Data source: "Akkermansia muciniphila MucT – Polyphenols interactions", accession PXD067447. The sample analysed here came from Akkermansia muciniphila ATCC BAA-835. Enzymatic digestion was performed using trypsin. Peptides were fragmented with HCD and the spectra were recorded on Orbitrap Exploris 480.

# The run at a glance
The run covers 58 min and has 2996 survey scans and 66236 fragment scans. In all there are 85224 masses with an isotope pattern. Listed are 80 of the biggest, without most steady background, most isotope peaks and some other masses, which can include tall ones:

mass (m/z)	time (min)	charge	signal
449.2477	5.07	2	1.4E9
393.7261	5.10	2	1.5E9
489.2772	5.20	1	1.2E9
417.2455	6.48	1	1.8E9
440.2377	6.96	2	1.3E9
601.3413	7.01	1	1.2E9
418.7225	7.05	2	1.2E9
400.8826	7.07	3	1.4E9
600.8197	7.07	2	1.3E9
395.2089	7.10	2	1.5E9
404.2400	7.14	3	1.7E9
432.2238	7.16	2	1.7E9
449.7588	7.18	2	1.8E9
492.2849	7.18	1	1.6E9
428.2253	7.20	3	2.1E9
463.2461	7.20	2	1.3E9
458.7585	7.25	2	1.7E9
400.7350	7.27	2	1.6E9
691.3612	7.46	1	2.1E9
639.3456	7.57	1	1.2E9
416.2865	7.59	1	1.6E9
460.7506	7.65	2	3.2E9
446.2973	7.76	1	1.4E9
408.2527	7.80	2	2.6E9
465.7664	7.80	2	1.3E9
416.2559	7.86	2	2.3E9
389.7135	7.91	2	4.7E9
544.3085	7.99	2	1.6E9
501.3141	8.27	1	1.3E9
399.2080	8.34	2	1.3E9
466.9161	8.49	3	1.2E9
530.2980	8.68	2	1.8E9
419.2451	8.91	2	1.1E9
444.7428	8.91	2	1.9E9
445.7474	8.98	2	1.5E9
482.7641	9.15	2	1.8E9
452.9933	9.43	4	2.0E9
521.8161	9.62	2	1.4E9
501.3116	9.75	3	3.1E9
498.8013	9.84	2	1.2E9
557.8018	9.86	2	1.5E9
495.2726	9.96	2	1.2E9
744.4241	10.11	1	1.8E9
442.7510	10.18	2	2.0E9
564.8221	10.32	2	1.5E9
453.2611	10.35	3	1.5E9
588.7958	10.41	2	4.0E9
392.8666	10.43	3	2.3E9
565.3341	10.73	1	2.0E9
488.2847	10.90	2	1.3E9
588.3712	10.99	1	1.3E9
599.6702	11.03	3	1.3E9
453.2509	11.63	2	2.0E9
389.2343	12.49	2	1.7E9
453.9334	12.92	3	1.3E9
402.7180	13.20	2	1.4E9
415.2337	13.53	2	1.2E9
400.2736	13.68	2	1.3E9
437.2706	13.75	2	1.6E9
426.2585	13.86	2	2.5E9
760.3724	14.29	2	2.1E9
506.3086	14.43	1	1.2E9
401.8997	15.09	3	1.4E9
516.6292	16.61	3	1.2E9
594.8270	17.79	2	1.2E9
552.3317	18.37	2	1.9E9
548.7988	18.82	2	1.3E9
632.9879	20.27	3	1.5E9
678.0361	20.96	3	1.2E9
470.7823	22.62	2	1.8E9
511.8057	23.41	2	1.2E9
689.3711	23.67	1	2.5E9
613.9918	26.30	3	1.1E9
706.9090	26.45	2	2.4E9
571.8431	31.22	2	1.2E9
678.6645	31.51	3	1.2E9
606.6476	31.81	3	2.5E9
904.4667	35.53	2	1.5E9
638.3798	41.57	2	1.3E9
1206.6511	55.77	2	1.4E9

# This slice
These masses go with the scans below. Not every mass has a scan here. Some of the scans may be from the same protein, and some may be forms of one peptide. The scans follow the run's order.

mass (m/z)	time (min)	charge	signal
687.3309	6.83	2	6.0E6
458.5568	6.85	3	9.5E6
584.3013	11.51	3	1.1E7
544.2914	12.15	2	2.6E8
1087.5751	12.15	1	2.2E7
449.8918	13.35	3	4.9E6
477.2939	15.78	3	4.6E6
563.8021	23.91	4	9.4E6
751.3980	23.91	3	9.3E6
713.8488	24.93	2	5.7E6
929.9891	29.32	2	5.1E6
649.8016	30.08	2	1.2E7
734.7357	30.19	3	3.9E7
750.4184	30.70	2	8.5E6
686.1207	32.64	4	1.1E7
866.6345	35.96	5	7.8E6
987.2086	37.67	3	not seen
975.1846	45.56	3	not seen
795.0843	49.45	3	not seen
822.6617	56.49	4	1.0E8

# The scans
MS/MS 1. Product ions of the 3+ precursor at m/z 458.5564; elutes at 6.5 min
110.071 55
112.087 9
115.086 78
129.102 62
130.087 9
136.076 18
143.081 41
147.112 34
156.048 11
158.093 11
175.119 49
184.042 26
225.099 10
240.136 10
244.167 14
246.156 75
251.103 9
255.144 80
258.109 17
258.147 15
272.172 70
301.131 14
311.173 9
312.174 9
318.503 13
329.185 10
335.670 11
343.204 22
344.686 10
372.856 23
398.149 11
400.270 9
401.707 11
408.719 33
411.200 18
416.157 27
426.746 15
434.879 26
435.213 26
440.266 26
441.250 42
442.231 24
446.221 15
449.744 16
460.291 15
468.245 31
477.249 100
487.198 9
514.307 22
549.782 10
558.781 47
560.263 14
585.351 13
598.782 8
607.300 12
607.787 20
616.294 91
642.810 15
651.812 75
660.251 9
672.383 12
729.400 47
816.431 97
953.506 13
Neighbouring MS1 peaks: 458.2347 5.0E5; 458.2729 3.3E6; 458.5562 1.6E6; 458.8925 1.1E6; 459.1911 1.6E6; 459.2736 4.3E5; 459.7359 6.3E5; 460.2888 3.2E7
Peak identities:
- y1, 175.119
- y2, 272.172
- y3, 400.270
- y4, 514.307
- y5, 585.351
- y6, 672.383
- y7, 729.400
- y8, 816.431
- y8^2, 408.719
- y9^2, 477.249
- y10^2, 558.781
- y10^3, 372.856
- y11^2, 616.294
- y11^3, 411.200
- y12^2, 651.812
- y12^3, 434.879
- b2, 143.081
- b3, 258.109
- y1-NH3, 158.093
- y2-NH3, 255.144
- y9-H2O^2, 468.245
- y11-NH3^2, 607.787
- y12-H2O^2, 642.810
- a2, 115.086
- int HS, 225.099
- int YH, 301.131
- int DYH, 416.157
- imm(H), 110.071
- imm(R-NH3), 112.087
- imm(Y), 136.076
- y12^3 13C, 435.213
Sequence: AADYHSGSANKPR
Match confidence: 0.99
Source protein: Glycosyl transferase family 51 (Amuc_2122, B2UPQ3)

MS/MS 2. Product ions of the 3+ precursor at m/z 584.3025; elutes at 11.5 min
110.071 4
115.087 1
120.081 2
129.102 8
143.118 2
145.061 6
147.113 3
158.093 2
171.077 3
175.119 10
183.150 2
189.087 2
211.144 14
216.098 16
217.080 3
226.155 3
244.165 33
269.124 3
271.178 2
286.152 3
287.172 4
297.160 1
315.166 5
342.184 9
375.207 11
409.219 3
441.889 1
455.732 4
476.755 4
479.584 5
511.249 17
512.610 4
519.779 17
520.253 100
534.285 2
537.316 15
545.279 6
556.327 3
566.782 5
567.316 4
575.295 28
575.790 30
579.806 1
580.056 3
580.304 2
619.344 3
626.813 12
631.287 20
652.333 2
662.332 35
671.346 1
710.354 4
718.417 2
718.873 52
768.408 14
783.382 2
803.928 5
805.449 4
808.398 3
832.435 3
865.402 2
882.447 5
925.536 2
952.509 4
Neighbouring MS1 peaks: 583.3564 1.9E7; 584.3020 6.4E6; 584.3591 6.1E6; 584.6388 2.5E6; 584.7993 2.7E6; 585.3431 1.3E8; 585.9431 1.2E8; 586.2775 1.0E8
Peak identities:
- y1, 175.119
- y8^2, 476.755
- y9^2, 545.279
- y10^2, 626.813
- y11^2, 662.332
- y12^2, 718.873
- y13^2, 768.408
- y13^3, 512.610
- y14^2, 803.928
- y15^2, 832.435
- b2, 145.061
- b3, 216.098
- b4, 315.166
- y1-NH3, 158.093
- y12-NH3^2, 710.354
- a4, 287.172
- imm(H), 110.071
Sequence: SGAVLAYHGGRDYTKR
Match confidence: 0.99
Source protein: Glycosyl transferase family 51 (Amuc_2122, B2UPQ3)

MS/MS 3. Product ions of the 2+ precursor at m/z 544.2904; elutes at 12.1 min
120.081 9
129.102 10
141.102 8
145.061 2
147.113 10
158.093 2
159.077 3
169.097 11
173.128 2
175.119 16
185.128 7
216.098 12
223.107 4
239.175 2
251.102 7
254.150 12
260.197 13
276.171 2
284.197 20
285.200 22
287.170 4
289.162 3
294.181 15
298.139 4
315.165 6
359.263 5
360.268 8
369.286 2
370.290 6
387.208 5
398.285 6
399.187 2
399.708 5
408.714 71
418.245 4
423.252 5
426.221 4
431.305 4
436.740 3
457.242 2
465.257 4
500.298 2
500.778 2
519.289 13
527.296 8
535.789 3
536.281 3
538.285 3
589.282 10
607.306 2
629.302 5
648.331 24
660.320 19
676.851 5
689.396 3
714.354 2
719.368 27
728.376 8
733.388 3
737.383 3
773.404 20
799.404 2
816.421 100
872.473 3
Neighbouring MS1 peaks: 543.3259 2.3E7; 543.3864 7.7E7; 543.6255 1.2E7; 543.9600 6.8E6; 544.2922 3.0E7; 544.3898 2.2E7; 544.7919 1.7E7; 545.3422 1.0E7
Compared with scan 2, the neutral mass is about 663.32 Da lighter. Recurring here: that scan's b2, b3, b4 and y1. Shifted by that mass, divided by the ion's charge: that scan's y12^2 to 387.208 (y7^2 here), y13^2 to 436.740 (y8^2 here).
Peak identities:
- y1, 175.119
- y3, 289.162
- y4, 426.221
- y5, 589.282
- y6, 660.320
- y7, 773.404
- y7^2, 387.208
- y8, 872.473
- y8^2, 436.740
- b2, 145.061
- b3, 216.098
- b4, 315.165
- b8, 799.404
- y1-NH3, 158.093
- a4, 287.170
Sequence: SGAVLAYHGGR
Match confidence: 0.90
Source protein: Glycosyl transferase family 51 (Amuc_2122, B2UPQ3)

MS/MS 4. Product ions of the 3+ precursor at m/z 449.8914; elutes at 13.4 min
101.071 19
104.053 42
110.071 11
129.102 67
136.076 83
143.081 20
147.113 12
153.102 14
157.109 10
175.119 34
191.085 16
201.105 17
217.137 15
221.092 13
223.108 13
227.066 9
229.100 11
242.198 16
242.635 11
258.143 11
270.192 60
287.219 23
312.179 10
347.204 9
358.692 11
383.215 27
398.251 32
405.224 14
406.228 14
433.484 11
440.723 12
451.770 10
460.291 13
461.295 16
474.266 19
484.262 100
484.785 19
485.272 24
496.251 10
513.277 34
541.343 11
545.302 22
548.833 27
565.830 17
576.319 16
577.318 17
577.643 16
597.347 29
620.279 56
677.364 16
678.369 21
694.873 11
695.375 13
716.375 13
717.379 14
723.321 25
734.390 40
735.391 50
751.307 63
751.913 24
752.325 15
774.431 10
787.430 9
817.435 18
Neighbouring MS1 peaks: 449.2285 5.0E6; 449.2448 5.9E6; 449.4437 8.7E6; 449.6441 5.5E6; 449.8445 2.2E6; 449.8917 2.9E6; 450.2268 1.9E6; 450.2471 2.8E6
Peak identities:
- y1, 175.119
- y2, 312.179
- y3, 383.215
- y4, 484.262
- y4^2, 242.635
- y5, 597.347
- b5, 620.279
- y1-H2O, 157.109
- imm(M), 104.053
- imm(H), 110.071
- imm(Y), 136.076
Sequence: NRYEGMITAHR
Match confidence: 0.99
Source protein: Glycosyl transferase family 51 (Amuc_2122, B2UPQ3)

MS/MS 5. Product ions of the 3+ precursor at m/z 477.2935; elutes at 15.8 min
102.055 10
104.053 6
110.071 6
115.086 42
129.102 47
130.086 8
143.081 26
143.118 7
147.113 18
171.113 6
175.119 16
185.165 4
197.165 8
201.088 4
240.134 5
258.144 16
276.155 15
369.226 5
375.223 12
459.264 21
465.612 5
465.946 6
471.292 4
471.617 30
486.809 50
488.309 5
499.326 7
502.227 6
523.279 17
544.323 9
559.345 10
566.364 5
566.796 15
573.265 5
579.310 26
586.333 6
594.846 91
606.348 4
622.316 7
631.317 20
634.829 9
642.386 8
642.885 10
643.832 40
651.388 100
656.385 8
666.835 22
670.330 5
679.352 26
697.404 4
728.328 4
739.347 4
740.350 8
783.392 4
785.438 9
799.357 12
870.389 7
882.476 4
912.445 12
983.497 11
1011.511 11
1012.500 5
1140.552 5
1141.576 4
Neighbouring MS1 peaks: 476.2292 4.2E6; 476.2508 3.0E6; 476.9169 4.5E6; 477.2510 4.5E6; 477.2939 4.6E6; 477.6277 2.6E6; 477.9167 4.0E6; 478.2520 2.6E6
Peak identities:
- y1, 175.119
- y8^2, 486.809
- y9^2, 544.323
- y10^2, 594.846
- y11^2, 651.388
- y10-NH3^2, 586.333
- y11-H2O^2, 642.386
- precursor-H2O^3, 471.292
- precursor-NH3^3, 471.617
- y11-H2O^2 13C, 642.885
Sequence: KLTDFGIRKPVR
Match confidence: 0.99
Source protein: Glycosyl transferase family 51 (Amuc_2122, B2UPQ3)
Probable co-eluting peptide: AAETRDPEALVEK (3+, m/z 476.92): b2 143.081, y1 147.113, y2 276.155, y3 375.223, y4 488.309, y5 559.345, y7 785.438, b8 870.389

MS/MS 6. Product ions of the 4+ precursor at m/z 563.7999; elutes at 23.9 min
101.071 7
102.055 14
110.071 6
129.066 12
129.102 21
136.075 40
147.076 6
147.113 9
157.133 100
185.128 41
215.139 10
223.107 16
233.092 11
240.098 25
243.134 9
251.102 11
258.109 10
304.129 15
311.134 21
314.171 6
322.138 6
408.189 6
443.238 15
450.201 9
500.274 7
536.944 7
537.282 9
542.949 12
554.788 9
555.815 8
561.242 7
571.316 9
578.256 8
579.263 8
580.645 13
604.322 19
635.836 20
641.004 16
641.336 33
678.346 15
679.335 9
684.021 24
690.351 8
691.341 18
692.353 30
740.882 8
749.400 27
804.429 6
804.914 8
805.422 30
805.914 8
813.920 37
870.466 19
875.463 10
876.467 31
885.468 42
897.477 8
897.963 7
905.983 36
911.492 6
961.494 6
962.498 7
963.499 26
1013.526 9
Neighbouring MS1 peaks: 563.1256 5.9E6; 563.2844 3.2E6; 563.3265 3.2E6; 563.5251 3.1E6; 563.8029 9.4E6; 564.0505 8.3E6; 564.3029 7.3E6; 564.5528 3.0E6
Peak identities:
- y1, 147.113
- y7, 885.468
- y7^2, 443.238
- y8, 1013.526
- y9^2, 571.316
- y10^2, 635.836
- y12^2, 749.400
- y13^2, 813.920
- y13^3, 542.949
- y14^2, 870.466
- y14^3, 580.645
- y15^2, 905.983
- y15^3, 604.322
- b2, 185.128
- b3, 314.171
- y1-H2O, 129.102
- y12-NH3^2, 740.882
- y13-H2O^2, 804.914
- y16-NH3^2, 961.494
- a2, 157.133
- int LE-CO, 215.139
- int EQ-H2O, 240.098
- int LE, 243.134
- int EQ, 258.109
- imm(Q), 101.071
- imm(E), 102.055
- imm(H), 110.071
- imm(Y), 136.075
Sequence: ALEQALENIEKQPGYRHQK
Match confidence: 0.99
Source protein: Glycosyl transferase family 51 (Amuc_2122, B2UPQ3)
Probable co-eluting peptide: YSALIQGMDK (2+, m/z 563.28): b2 251.102, b3 322.138, y4 450.201, y5 578.256, y6 691.341, y7 804.429, y8 875.463, y9 962.498

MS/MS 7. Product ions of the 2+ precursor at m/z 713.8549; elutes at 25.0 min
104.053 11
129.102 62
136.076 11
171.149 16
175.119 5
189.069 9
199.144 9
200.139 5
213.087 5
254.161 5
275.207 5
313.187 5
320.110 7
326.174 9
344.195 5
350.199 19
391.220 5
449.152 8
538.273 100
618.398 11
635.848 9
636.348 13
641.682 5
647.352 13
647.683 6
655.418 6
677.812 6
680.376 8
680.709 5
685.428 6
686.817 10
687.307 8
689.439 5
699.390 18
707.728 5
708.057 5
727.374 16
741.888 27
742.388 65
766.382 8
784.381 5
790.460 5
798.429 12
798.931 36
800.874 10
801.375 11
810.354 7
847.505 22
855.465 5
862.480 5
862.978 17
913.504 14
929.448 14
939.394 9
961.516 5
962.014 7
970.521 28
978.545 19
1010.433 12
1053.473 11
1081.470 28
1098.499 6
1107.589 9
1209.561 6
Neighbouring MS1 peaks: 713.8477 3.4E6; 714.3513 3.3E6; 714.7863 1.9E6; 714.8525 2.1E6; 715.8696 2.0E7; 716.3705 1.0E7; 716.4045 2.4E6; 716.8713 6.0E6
Peak identities:
- y2, 275.207
- y5, 618.398
- y6, 689.439
- y8, 847.505
- y9, 978.545
- y10, 1107.589
- b2, 189.069
- b3, 320.110
- b4, 449.152
- y1-H2O, 129.102
- y9-NH3, 961.516
- imm(M), 104.053
Sequence: MGMEMGTAPFVKK
Match confidence: 0.90
Source protein: Glycosyl transferase family 51 (Amuc_2122, B2UPQ3)

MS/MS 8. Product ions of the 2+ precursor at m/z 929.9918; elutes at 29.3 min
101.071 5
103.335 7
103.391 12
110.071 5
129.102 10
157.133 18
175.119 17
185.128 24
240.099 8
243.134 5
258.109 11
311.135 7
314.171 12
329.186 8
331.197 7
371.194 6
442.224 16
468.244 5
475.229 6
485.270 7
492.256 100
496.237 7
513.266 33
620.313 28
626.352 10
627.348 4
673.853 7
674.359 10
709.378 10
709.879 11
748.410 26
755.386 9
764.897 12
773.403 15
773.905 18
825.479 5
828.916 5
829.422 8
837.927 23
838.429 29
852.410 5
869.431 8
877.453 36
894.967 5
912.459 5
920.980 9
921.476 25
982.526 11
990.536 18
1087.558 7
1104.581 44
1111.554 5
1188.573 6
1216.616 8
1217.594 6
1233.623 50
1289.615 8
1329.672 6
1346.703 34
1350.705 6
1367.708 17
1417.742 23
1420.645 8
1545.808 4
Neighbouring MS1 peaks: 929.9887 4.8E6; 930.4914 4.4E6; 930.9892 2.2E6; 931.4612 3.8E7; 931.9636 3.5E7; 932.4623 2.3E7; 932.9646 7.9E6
Against scan 6, the neutral mass is about 393.20 Da lighter. Recurring here: that scan's b2 and b3. Moved by the same mass, divided by the ion's charge: scan 6's y7 to 492.256 (y4 here), y8 to 620.313 (y5 here), y14^2 to 673.853 (y11^2 here), y15^2 to 709.378 (y12^2 here).
Peak identities:
- y1, 175.119
- y4, 492.256
- y5, 620.313
- y6, 748.410
- y7, 877.453
- y8, 990.536
- y9, 1104.581
- y10, 1233.623
- y11, 1346.703
- y11^2, 673.853
- y12, 1417.742
- y12^2, 709.378
- y13, 1545.808
- y13^2, 773.403
- y14^2, 837.927
- b2, 185.128
- b3, 314.171
- b4, 442.224
- b5, 513.266
- b6, 626.352
- b7, 755.386
- b8, 869.431
- b9, 982.526
- b10, 1111.554
- b12, 1367.708
- y4-NH3, 475.229
- y9-NH3, 1087.558
- y11-NH3, 1329.672
- y13-NH3^2, 764.897
- y14-H2O^2, 828.916
- b5-NH3, 496.237
- b8-NH3, 852.410
- a2, 157.133
- a5, 485.270
- precursor-H2O^2, 920.980
- precursor-NH3^2, 921.476
- int EQ-H2O, 240.099
- int LE, 243.134
- int EQ, 258.109
- int LEQ, 371.194
- imm(Q), 101.071
- y11^2 13C, 674.359
- y12^2 13C, 709.879
- y13^2 13C, 773.905
- y14-H2O^2 13C, 829.422
- y14^2 13C, 838.429
Sequence: ALEQALENIEKQPGYR
Match confidence: 0.99
Source protein: Glycosyl transferase family 51 (Amuc_2122, B2UPQ3)

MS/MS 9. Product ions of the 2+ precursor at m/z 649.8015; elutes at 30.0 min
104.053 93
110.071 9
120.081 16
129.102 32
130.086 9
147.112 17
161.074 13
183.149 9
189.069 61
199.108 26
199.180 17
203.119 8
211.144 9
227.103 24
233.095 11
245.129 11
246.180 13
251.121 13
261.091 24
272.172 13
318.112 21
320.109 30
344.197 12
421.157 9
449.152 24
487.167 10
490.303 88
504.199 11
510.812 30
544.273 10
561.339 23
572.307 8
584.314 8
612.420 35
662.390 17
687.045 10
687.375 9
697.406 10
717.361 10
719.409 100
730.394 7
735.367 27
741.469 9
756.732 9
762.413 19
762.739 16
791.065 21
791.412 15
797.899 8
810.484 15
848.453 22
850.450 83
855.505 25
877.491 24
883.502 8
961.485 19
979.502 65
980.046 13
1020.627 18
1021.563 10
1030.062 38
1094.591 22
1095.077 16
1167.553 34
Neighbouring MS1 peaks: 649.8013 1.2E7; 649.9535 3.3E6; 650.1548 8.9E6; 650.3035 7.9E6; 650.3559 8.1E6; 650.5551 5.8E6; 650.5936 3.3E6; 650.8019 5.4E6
Against scan 7, this peptide measures about 128.11 Da lighter. Shared peaks include that scan's b2, b3 and b4. Shifted by that mass: that scan's y5 to 490.303 (y4 here), y6 to 561.339 (y5 here), y8 to 719.409 (y7 here), y9 to 850.450 (y8 here).
Peak identities:
- y1, 147.112
- y2, 246.180
- y4, 490.303
- y5, 561.339
- y6, 662.390
- y7, 719.409
- y8, 850.450
- y11, 1167.553
- b2, 189.069
- b3, 320.109
- b4, 449.152
- y1-H2O, 129.102
- y1-NH3, 130.086
- y9-H2O, 961.485
- a2, 161.074
- a4, 421.157
- int ME-CO, 233.095
- int PF, 245.129
- int ME, 261.091
- int GME, 318.112
- int PFV, 344.197
- imm(M), 104.053
- imm(F), 120.081
Sequence: MGMEMGTAPFVK
Match confidence: 0.99
Source protein: Glycosyl transferase family 51 (Amuc_2122, B2UPQ3)

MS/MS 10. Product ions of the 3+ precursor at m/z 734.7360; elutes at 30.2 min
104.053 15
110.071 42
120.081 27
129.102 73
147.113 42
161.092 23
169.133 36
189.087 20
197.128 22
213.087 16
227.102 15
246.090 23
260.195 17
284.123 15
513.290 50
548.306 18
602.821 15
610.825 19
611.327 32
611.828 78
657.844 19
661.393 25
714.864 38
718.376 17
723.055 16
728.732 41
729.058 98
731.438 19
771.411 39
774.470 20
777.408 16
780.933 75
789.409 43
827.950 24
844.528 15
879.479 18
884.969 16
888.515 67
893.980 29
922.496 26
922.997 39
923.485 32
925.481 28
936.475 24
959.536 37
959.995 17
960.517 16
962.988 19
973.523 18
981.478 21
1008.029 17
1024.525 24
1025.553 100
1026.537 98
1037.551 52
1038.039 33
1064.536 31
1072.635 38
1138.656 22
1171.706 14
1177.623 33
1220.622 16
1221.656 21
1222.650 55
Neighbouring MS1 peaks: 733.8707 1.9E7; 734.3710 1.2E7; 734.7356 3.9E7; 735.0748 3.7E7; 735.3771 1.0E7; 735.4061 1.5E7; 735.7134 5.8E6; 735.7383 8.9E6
Peak identities:
- y1, 147.113
- y2, 260.195
- y5, 548.306
- y6, 661.393
- y7, 774.470
- y8, 888.515
- y9^2, 513.290
- y10, 1138.656
- y16^2, 879.479
- y17^2, 922.997
- y18^2, 973.523
- y20^2, 1037.551
- b8, 718.376
- b9, 789.409
- b10, 936.475
- b11, 1064.536
- b12, 1177.623
- b13^2, 657.844
- b14^2, 714.864
- b15^2, 771.411
- b16^2, 827.950
- b17^2, 884.969
- y1-H2O, 129.102
- b3-H2O^2, 120.081
- b19-H2O^2, 962.988
- precursor-H2O^3, 728.732
- precursor-NH3^3, 729.058
- int TS-CO, 161.092
- int TS, 189.087
- imm(H), 110.071
Sequence: KGATSTATAFQLHNILNSSLK
Match confidence: 0.99
Source protein: Glycosyl transferase family 51 (Amuc_2122, B2UPQ3)

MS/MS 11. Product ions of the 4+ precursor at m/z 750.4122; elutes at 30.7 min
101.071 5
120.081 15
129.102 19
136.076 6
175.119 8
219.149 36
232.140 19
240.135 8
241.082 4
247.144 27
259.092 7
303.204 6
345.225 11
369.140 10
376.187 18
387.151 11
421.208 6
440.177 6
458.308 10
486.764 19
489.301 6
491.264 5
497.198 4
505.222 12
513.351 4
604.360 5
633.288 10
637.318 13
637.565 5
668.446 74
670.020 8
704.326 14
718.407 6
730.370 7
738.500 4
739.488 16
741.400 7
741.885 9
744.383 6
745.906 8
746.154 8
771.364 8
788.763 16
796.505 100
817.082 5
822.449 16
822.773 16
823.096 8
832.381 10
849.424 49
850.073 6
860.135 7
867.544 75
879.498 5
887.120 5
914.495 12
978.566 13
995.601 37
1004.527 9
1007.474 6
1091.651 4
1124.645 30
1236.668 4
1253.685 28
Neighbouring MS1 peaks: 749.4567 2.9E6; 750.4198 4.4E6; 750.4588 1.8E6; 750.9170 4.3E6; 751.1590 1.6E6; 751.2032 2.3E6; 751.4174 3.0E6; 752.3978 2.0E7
Peak identities:
- y1, 175.119
- y4, 513.351
- y6, 738.500
- y21^3, 788.763
- y22^3, 822.449
- y23^3, 860.135
- y24^3, 914.495
- b3, 421.208
- b2-H2O, 240.135
- precursor-H2O^4, 745.906
- precursor-NH3^4, 746.154
- imm(Y), 136.076
Sequence: EKYITPDEAERLSAMELGLNPKPLKR
Match confidence: 0.90
Source protein: Glycosyl transferase family 51 (Amuc_2122, B2UPQ3)
Probable co-eluting peptide: FVEEQAGAPILLGR (2+, m/z 750.42): y2 232.140, b2 247.144, y3 345.225, b3 376.187, y4 458.308, b5 633.288, y6 668.446, b6 704.326, y7 739.488, y8 796.505, b8 832.381, y9 867.544, y10 995.601, y11 1124.645, y12 1253.685

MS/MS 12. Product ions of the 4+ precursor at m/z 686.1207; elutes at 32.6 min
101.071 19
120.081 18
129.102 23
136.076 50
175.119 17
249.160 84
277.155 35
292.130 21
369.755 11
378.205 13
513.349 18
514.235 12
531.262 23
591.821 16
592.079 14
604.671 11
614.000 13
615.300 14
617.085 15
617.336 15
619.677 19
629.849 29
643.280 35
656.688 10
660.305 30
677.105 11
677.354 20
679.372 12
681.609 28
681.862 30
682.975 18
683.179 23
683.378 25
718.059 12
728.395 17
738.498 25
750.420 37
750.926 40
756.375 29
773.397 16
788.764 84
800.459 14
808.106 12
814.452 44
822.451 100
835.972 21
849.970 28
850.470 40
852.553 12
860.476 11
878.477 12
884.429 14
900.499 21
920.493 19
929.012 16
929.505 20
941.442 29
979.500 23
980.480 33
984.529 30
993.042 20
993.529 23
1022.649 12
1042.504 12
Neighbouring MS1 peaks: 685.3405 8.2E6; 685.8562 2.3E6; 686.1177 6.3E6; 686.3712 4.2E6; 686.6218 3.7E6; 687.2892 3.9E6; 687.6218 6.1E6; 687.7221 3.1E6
Against scan 11, this peptide measures about 257.17 Da lighter. Shared peaks include scan 11's y1, y4, y6, y21^3 and y22^3.
Peak identities:
- y1, 175.119
- y4, 513.349
- y6, 738.498
- y6^2, 369.755
- y7, 852.553
- y9, 1022.649
- y19^3, 718.059
- y21^3, 788.764
- y21^4, 591.821
- y22^3, 822.451
- y22^4, 617.085
- b2, 277.155
- b3, 378.205
- b19-NH3^2, 1042.504
- a2, 249.160
- precursor-H2O^4, 681.609
- precursor-NH3^4, 681.862
- imm(Y), 136.076
- y22^4 13C, 617.336
Sequence: YITPDEAERLSAMELGLNPKPLKR
Match confidence: 0.90
Source protein: Glycosyl transferase family 51 (Amuc_2122, B2UPQ3)

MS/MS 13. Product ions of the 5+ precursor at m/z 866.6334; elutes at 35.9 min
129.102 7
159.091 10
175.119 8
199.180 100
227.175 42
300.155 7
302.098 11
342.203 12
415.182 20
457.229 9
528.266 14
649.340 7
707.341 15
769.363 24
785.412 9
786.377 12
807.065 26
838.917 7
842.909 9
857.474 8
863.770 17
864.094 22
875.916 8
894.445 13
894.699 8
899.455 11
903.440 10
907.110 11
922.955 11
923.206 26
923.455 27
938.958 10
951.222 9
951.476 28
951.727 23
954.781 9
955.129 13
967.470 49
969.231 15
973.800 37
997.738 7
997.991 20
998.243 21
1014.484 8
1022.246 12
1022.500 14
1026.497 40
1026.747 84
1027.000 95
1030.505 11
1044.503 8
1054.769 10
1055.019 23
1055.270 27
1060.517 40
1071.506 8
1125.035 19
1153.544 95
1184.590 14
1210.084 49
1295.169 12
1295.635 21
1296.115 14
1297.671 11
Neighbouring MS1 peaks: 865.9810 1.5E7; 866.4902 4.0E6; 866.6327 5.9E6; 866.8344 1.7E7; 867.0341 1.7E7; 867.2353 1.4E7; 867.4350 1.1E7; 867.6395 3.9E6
Peak identities:
- y1, 175.119
- y7, 785.412
- y14^2, 838.917
- y15^2, 903.440
- y16^2, 938.958
- y17^2, 967.470
- y18^2, 1060.517
- y18^3, 707.341
- y19^2, 1125.035
- y20^2, 1153.544
- y20^3, 769.363
- y21^2, 1210.084
- y21^3, 807.065
- y23^3, 863.770
- y26^3, 954.781
- y27^3, 973.800
- y29^3, 1030.505
- b2, 227.175
- b3, 342.203
- b4, 457.229
- b5, 528.266
- b12, 1297.671
- b12^2, 649.340
- b18^2, 899.455
- y15-H2O^2, 894.445
- a2, 199.180
- int DAI, 300.155
- int DDA, 302.098
- int LDDA, 415.182
- imm(W), 159.091
Sequence: ILDDAIDNRLTGIGGSEGILGEWGAENSKNRYEGMITAHR
Match confidence: 0.99
Source protein: Glycosyl transferase family 51 (Amuc_2122, B2UPQ3)

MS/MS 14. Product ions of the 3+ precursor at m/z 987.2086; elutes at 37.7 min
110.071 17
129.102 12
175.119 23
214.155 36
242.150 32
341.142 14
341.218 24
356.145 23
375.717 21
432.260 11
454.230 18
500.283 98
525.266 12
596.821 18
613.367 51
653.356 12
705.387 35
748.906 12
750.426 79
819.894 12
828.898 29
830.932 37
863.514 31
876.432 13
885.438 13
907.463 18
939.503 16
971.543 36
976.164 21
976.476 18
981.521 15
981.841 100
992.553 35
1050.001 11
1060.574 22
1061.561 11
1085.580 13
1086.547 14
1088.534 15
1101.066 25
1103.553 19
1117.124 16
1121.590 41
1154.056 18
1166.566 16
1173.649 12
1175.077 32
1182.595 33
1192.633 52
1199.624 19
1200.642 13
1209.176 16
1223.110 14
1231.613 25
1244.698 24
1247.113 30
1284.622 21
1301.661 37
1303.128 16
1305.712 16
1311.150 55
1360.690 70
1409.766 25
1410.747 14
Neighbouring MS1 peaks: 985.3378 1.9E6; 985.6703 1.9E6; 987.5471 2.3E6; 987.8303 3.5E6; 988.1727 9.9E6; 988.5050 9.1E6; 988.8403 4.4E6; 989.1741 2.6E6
Peak identities:
- y1, 175.119
- y8, 971.543
- y9, 1085.580
- y10, 1199.624
- y12, 1409.766
- y12^2, 705.387
- y13^2, 748.906
- y17^2, 939.503
- y19^2, 1060.574
- y20^2, 1117.124
- y21^2, 1173.649
- y22^2, 1209.176
- y23^2, 1244.698
- y10-NH3, 1182.595
- b4-H2O, 341.142
- b5-H2O, 454.230
- b6-H2O, 525.266
Sequence: EAASIAALIKNPNGLSPLNNPASNLKWR
Match confidence: 0.90
Source protein: Glycosyl transferase family 51 (Amuc_2122, B2UPQ3)
Probable co-eluting peptide: QLVQEYGREPTPEEIAEEIHLPVER (3+, m/z 987.84): b2 242.150, b3 341.218, y4 500.283, y5 613.367, y6 750.426, y7 863.514, y8 992.553, b9 1103.553, y9 1121.590, y10 1192.633, y11 1305.712

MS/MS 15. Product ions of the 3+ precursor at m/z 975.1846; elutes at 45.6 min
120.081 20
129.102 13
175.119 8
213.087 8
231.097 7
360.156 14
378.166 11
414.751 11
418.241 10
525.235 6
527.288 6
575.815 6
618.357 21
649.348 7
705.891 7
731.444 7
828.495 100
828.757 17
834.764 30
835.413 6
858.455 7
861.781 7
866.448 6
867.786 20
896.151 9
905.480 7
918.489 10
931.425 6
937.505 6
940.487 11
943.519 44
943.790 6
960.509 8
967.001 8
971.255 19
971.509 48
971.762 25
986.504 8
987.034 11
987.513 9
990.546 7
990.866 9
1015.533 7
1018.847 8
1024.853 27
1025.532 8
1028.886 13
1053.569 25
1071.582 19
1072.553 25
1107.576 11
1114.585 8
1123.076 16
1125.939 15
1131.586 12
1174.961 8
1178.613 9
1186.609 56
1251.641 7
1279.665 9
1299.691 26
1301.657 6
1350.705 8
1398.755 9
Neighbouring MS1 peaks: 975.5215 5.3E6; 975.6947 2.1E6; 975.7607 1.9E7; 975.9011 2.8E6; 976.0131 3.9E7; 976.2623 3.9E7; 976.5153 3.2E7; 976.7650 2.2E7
Peak identities:
- y1, 175.119
- y9, 960.509
- y10, 1107.576
- y11, 1178.613
- y12, 1279.665
- y13, 1350.705
- b10, 940.487
- b11, 1053.569
- b11^2, 527.288
- b12^2, 575.815
- b13^2, 649.348
- b14^2, 705.891
- imm(F), 120.081
Sequence: DGARPTGTAILPFLYATAFDTGKSPVTR
Match confidence: 0.90
Source protein: Glycosyl transferase family 51 (Amuc_2122, B2UPQ3)
Probable co-eluting peptide: ETFFYKDGIVEFVRQLGTNKEVINEDPISISGVR (4+, m/z 975.76): b2 231.097, b3 378.166, y4 418.241, b4 525.235, y6 618.357, y7 731.444, y8 828.495, b7 931.425, y9 943.519, y11 1186.609, y12 1299.691, y13 1398.755

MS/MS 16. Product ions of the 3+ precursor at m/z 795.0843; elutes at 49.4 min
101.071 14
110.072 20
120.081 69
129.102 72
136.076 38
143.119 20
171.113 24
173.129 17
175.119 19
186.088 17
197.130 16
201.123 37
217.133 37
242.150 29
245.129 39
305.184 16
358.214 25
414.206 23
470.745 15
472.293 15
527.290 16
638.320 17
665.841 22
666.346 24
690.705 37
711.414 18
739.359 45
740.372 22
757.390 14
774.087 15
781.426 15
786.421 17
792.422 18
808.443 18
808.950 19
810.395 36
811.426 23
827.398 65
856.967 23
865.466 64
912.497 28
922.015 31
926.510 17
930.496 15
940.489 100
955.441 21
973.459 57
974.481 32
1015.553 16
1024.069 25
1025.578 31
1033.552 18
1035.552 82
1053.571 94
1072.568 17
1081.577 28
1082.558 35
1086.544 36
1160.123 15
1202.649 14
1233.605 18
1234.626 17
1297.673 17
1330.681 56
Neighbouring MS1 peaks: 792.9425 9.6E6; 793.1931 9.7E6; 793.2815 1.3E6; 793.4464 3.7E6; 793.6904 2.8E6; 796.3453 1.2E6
Against scan 15, this peptide measures about 540.30 Da lighter. Recurring here: that scan's b10, b11 and b11^2. Shifted by that mass: scan 15's y11 to 638.320 (y6 here), y12 to 739.359 (y7 here), y13 to 810.395 (y8 here).
Peak identities:
- y3, 305.184
- y6, 638.320
- y7, 739.359
- y8, 810.395
- y9, 973.459
- y10, 1086.544
- y11, 1233.605
- y12, 1330.681
- y12^2, 665.841
- b9, 827.398
- b9^2, 414.206
- b10, 940.489
- b10^2, 470.745
- b11, 1053.571
- b11^2, 527.290
- b13, 1297.673
- y1-H2O, 129.102
- y9-H2O, 955.441
- b11-H2O, 1035.552
- a11, 1025.578
- int PF-CO, 217.133
- int PF, 245.129
- int LPF, 358.214
- imm(F), 120.081
- imm(Y), 136.076
- y12^2 13C, 666.346
Sequence: DGARPTGTAILPFLYATAFDTGK
Match confidence: 0.90
Source protein: Glycosyl transferase family 51 (Amuc_2122, B2UPQ3)

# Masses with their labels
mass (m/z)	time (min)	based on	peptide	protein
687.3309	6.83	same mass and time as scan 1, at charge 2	AADYHSGSANKPR	Glycosyl transferase family 51 (B2UPQ3)
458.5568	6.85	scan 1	AADYHSGSANKPR	Glycosyl transferase family 51 (B2UPQ3)
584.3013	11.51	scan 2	SGAVLAYHGGRDYTKR	Glycosyl transferase family 51 (B2UPQ3)
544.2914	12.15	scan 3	SGAVLAYHGGR	Glycosyl transferase family 51 (B2UPQ3)
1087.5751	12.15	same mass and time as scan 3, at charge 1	SGAVLAYHGGR	Glycosyl transferase family 51 (B2UPQ3)
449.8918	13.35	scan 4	NRYEGMITAHR	Glycosyl transferase family 51 (B2UPQ3)
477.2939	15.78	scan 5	KLTDFGIRKPVR	Glycosyl transferase family 51 (B2UPQ3)
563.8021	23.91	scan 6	ALEQALENIEKQPGYRHQK	Glycosyl transferase family 51 (B2UPQ3)
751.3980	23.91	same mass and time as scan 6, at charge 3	ALEQALENIEKQPGYRHQK	Glycosyl transferase family 51 (B2UPQ3)
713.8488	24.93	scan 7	MGMEMGTAPFVKK	Glycosyl transferase family 51 (B2UPQ3)
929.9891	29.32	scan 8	ALEQALENIEKQPGYR	Glycosyl transferase family 51 (B2UPQ3)
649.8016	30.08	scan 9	MGMEMGTAPFVK	Glycosyl transferase family 51 (B2UPQ3)
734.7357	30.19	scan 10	KGATSTATAFQLHNILNSSLK	Glycosyl transferase family 51 (B2UPQ3)
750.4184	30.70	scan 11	EKYITPDEAERLSAMELGLNPKPLKR	Glycosyl transferase family 51 (B2UPQ3)
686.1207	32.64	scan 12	YITPDEAERLSAMELGLNPKPLKR	Glycosyl transferase family 51 (B2UPQ3)
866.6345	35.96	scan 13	ILDDAIDNRLTGIGGSEGILGEWGAENSKNRYEGMITAHR	Glycosyl transferase family 51 (B2UPQ3)
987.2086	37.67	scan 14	EAASIAALIKNPNGLSPLNNPASNLKWR	Glycosyl transferase family 51 (B2UPQ3)
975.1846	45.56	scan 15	DGARPTGTAILPFLYATAFDTGKSPVTR	Glycosyl transferase family 51 (B2UPQ3)
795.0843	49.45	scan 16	DGARPTGTAILPFLYATAFDTGK	Glycosyl transferase family 51 (B2UPQ3)
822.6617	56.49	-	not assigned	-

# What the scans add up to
- Scans 1, 2, 3, 4, 5, 6, 7, 8, 9, 10, 11, 12, 13, 14, 15 and 16: 16 peptides of Glycosyl transferase family 51 (Amuc_2122, B2UPQ3). These scans cover residues 224-251, 261-286, 330-361, 374-389, 396-463, 476-499 and 574-594 of its 829 residues.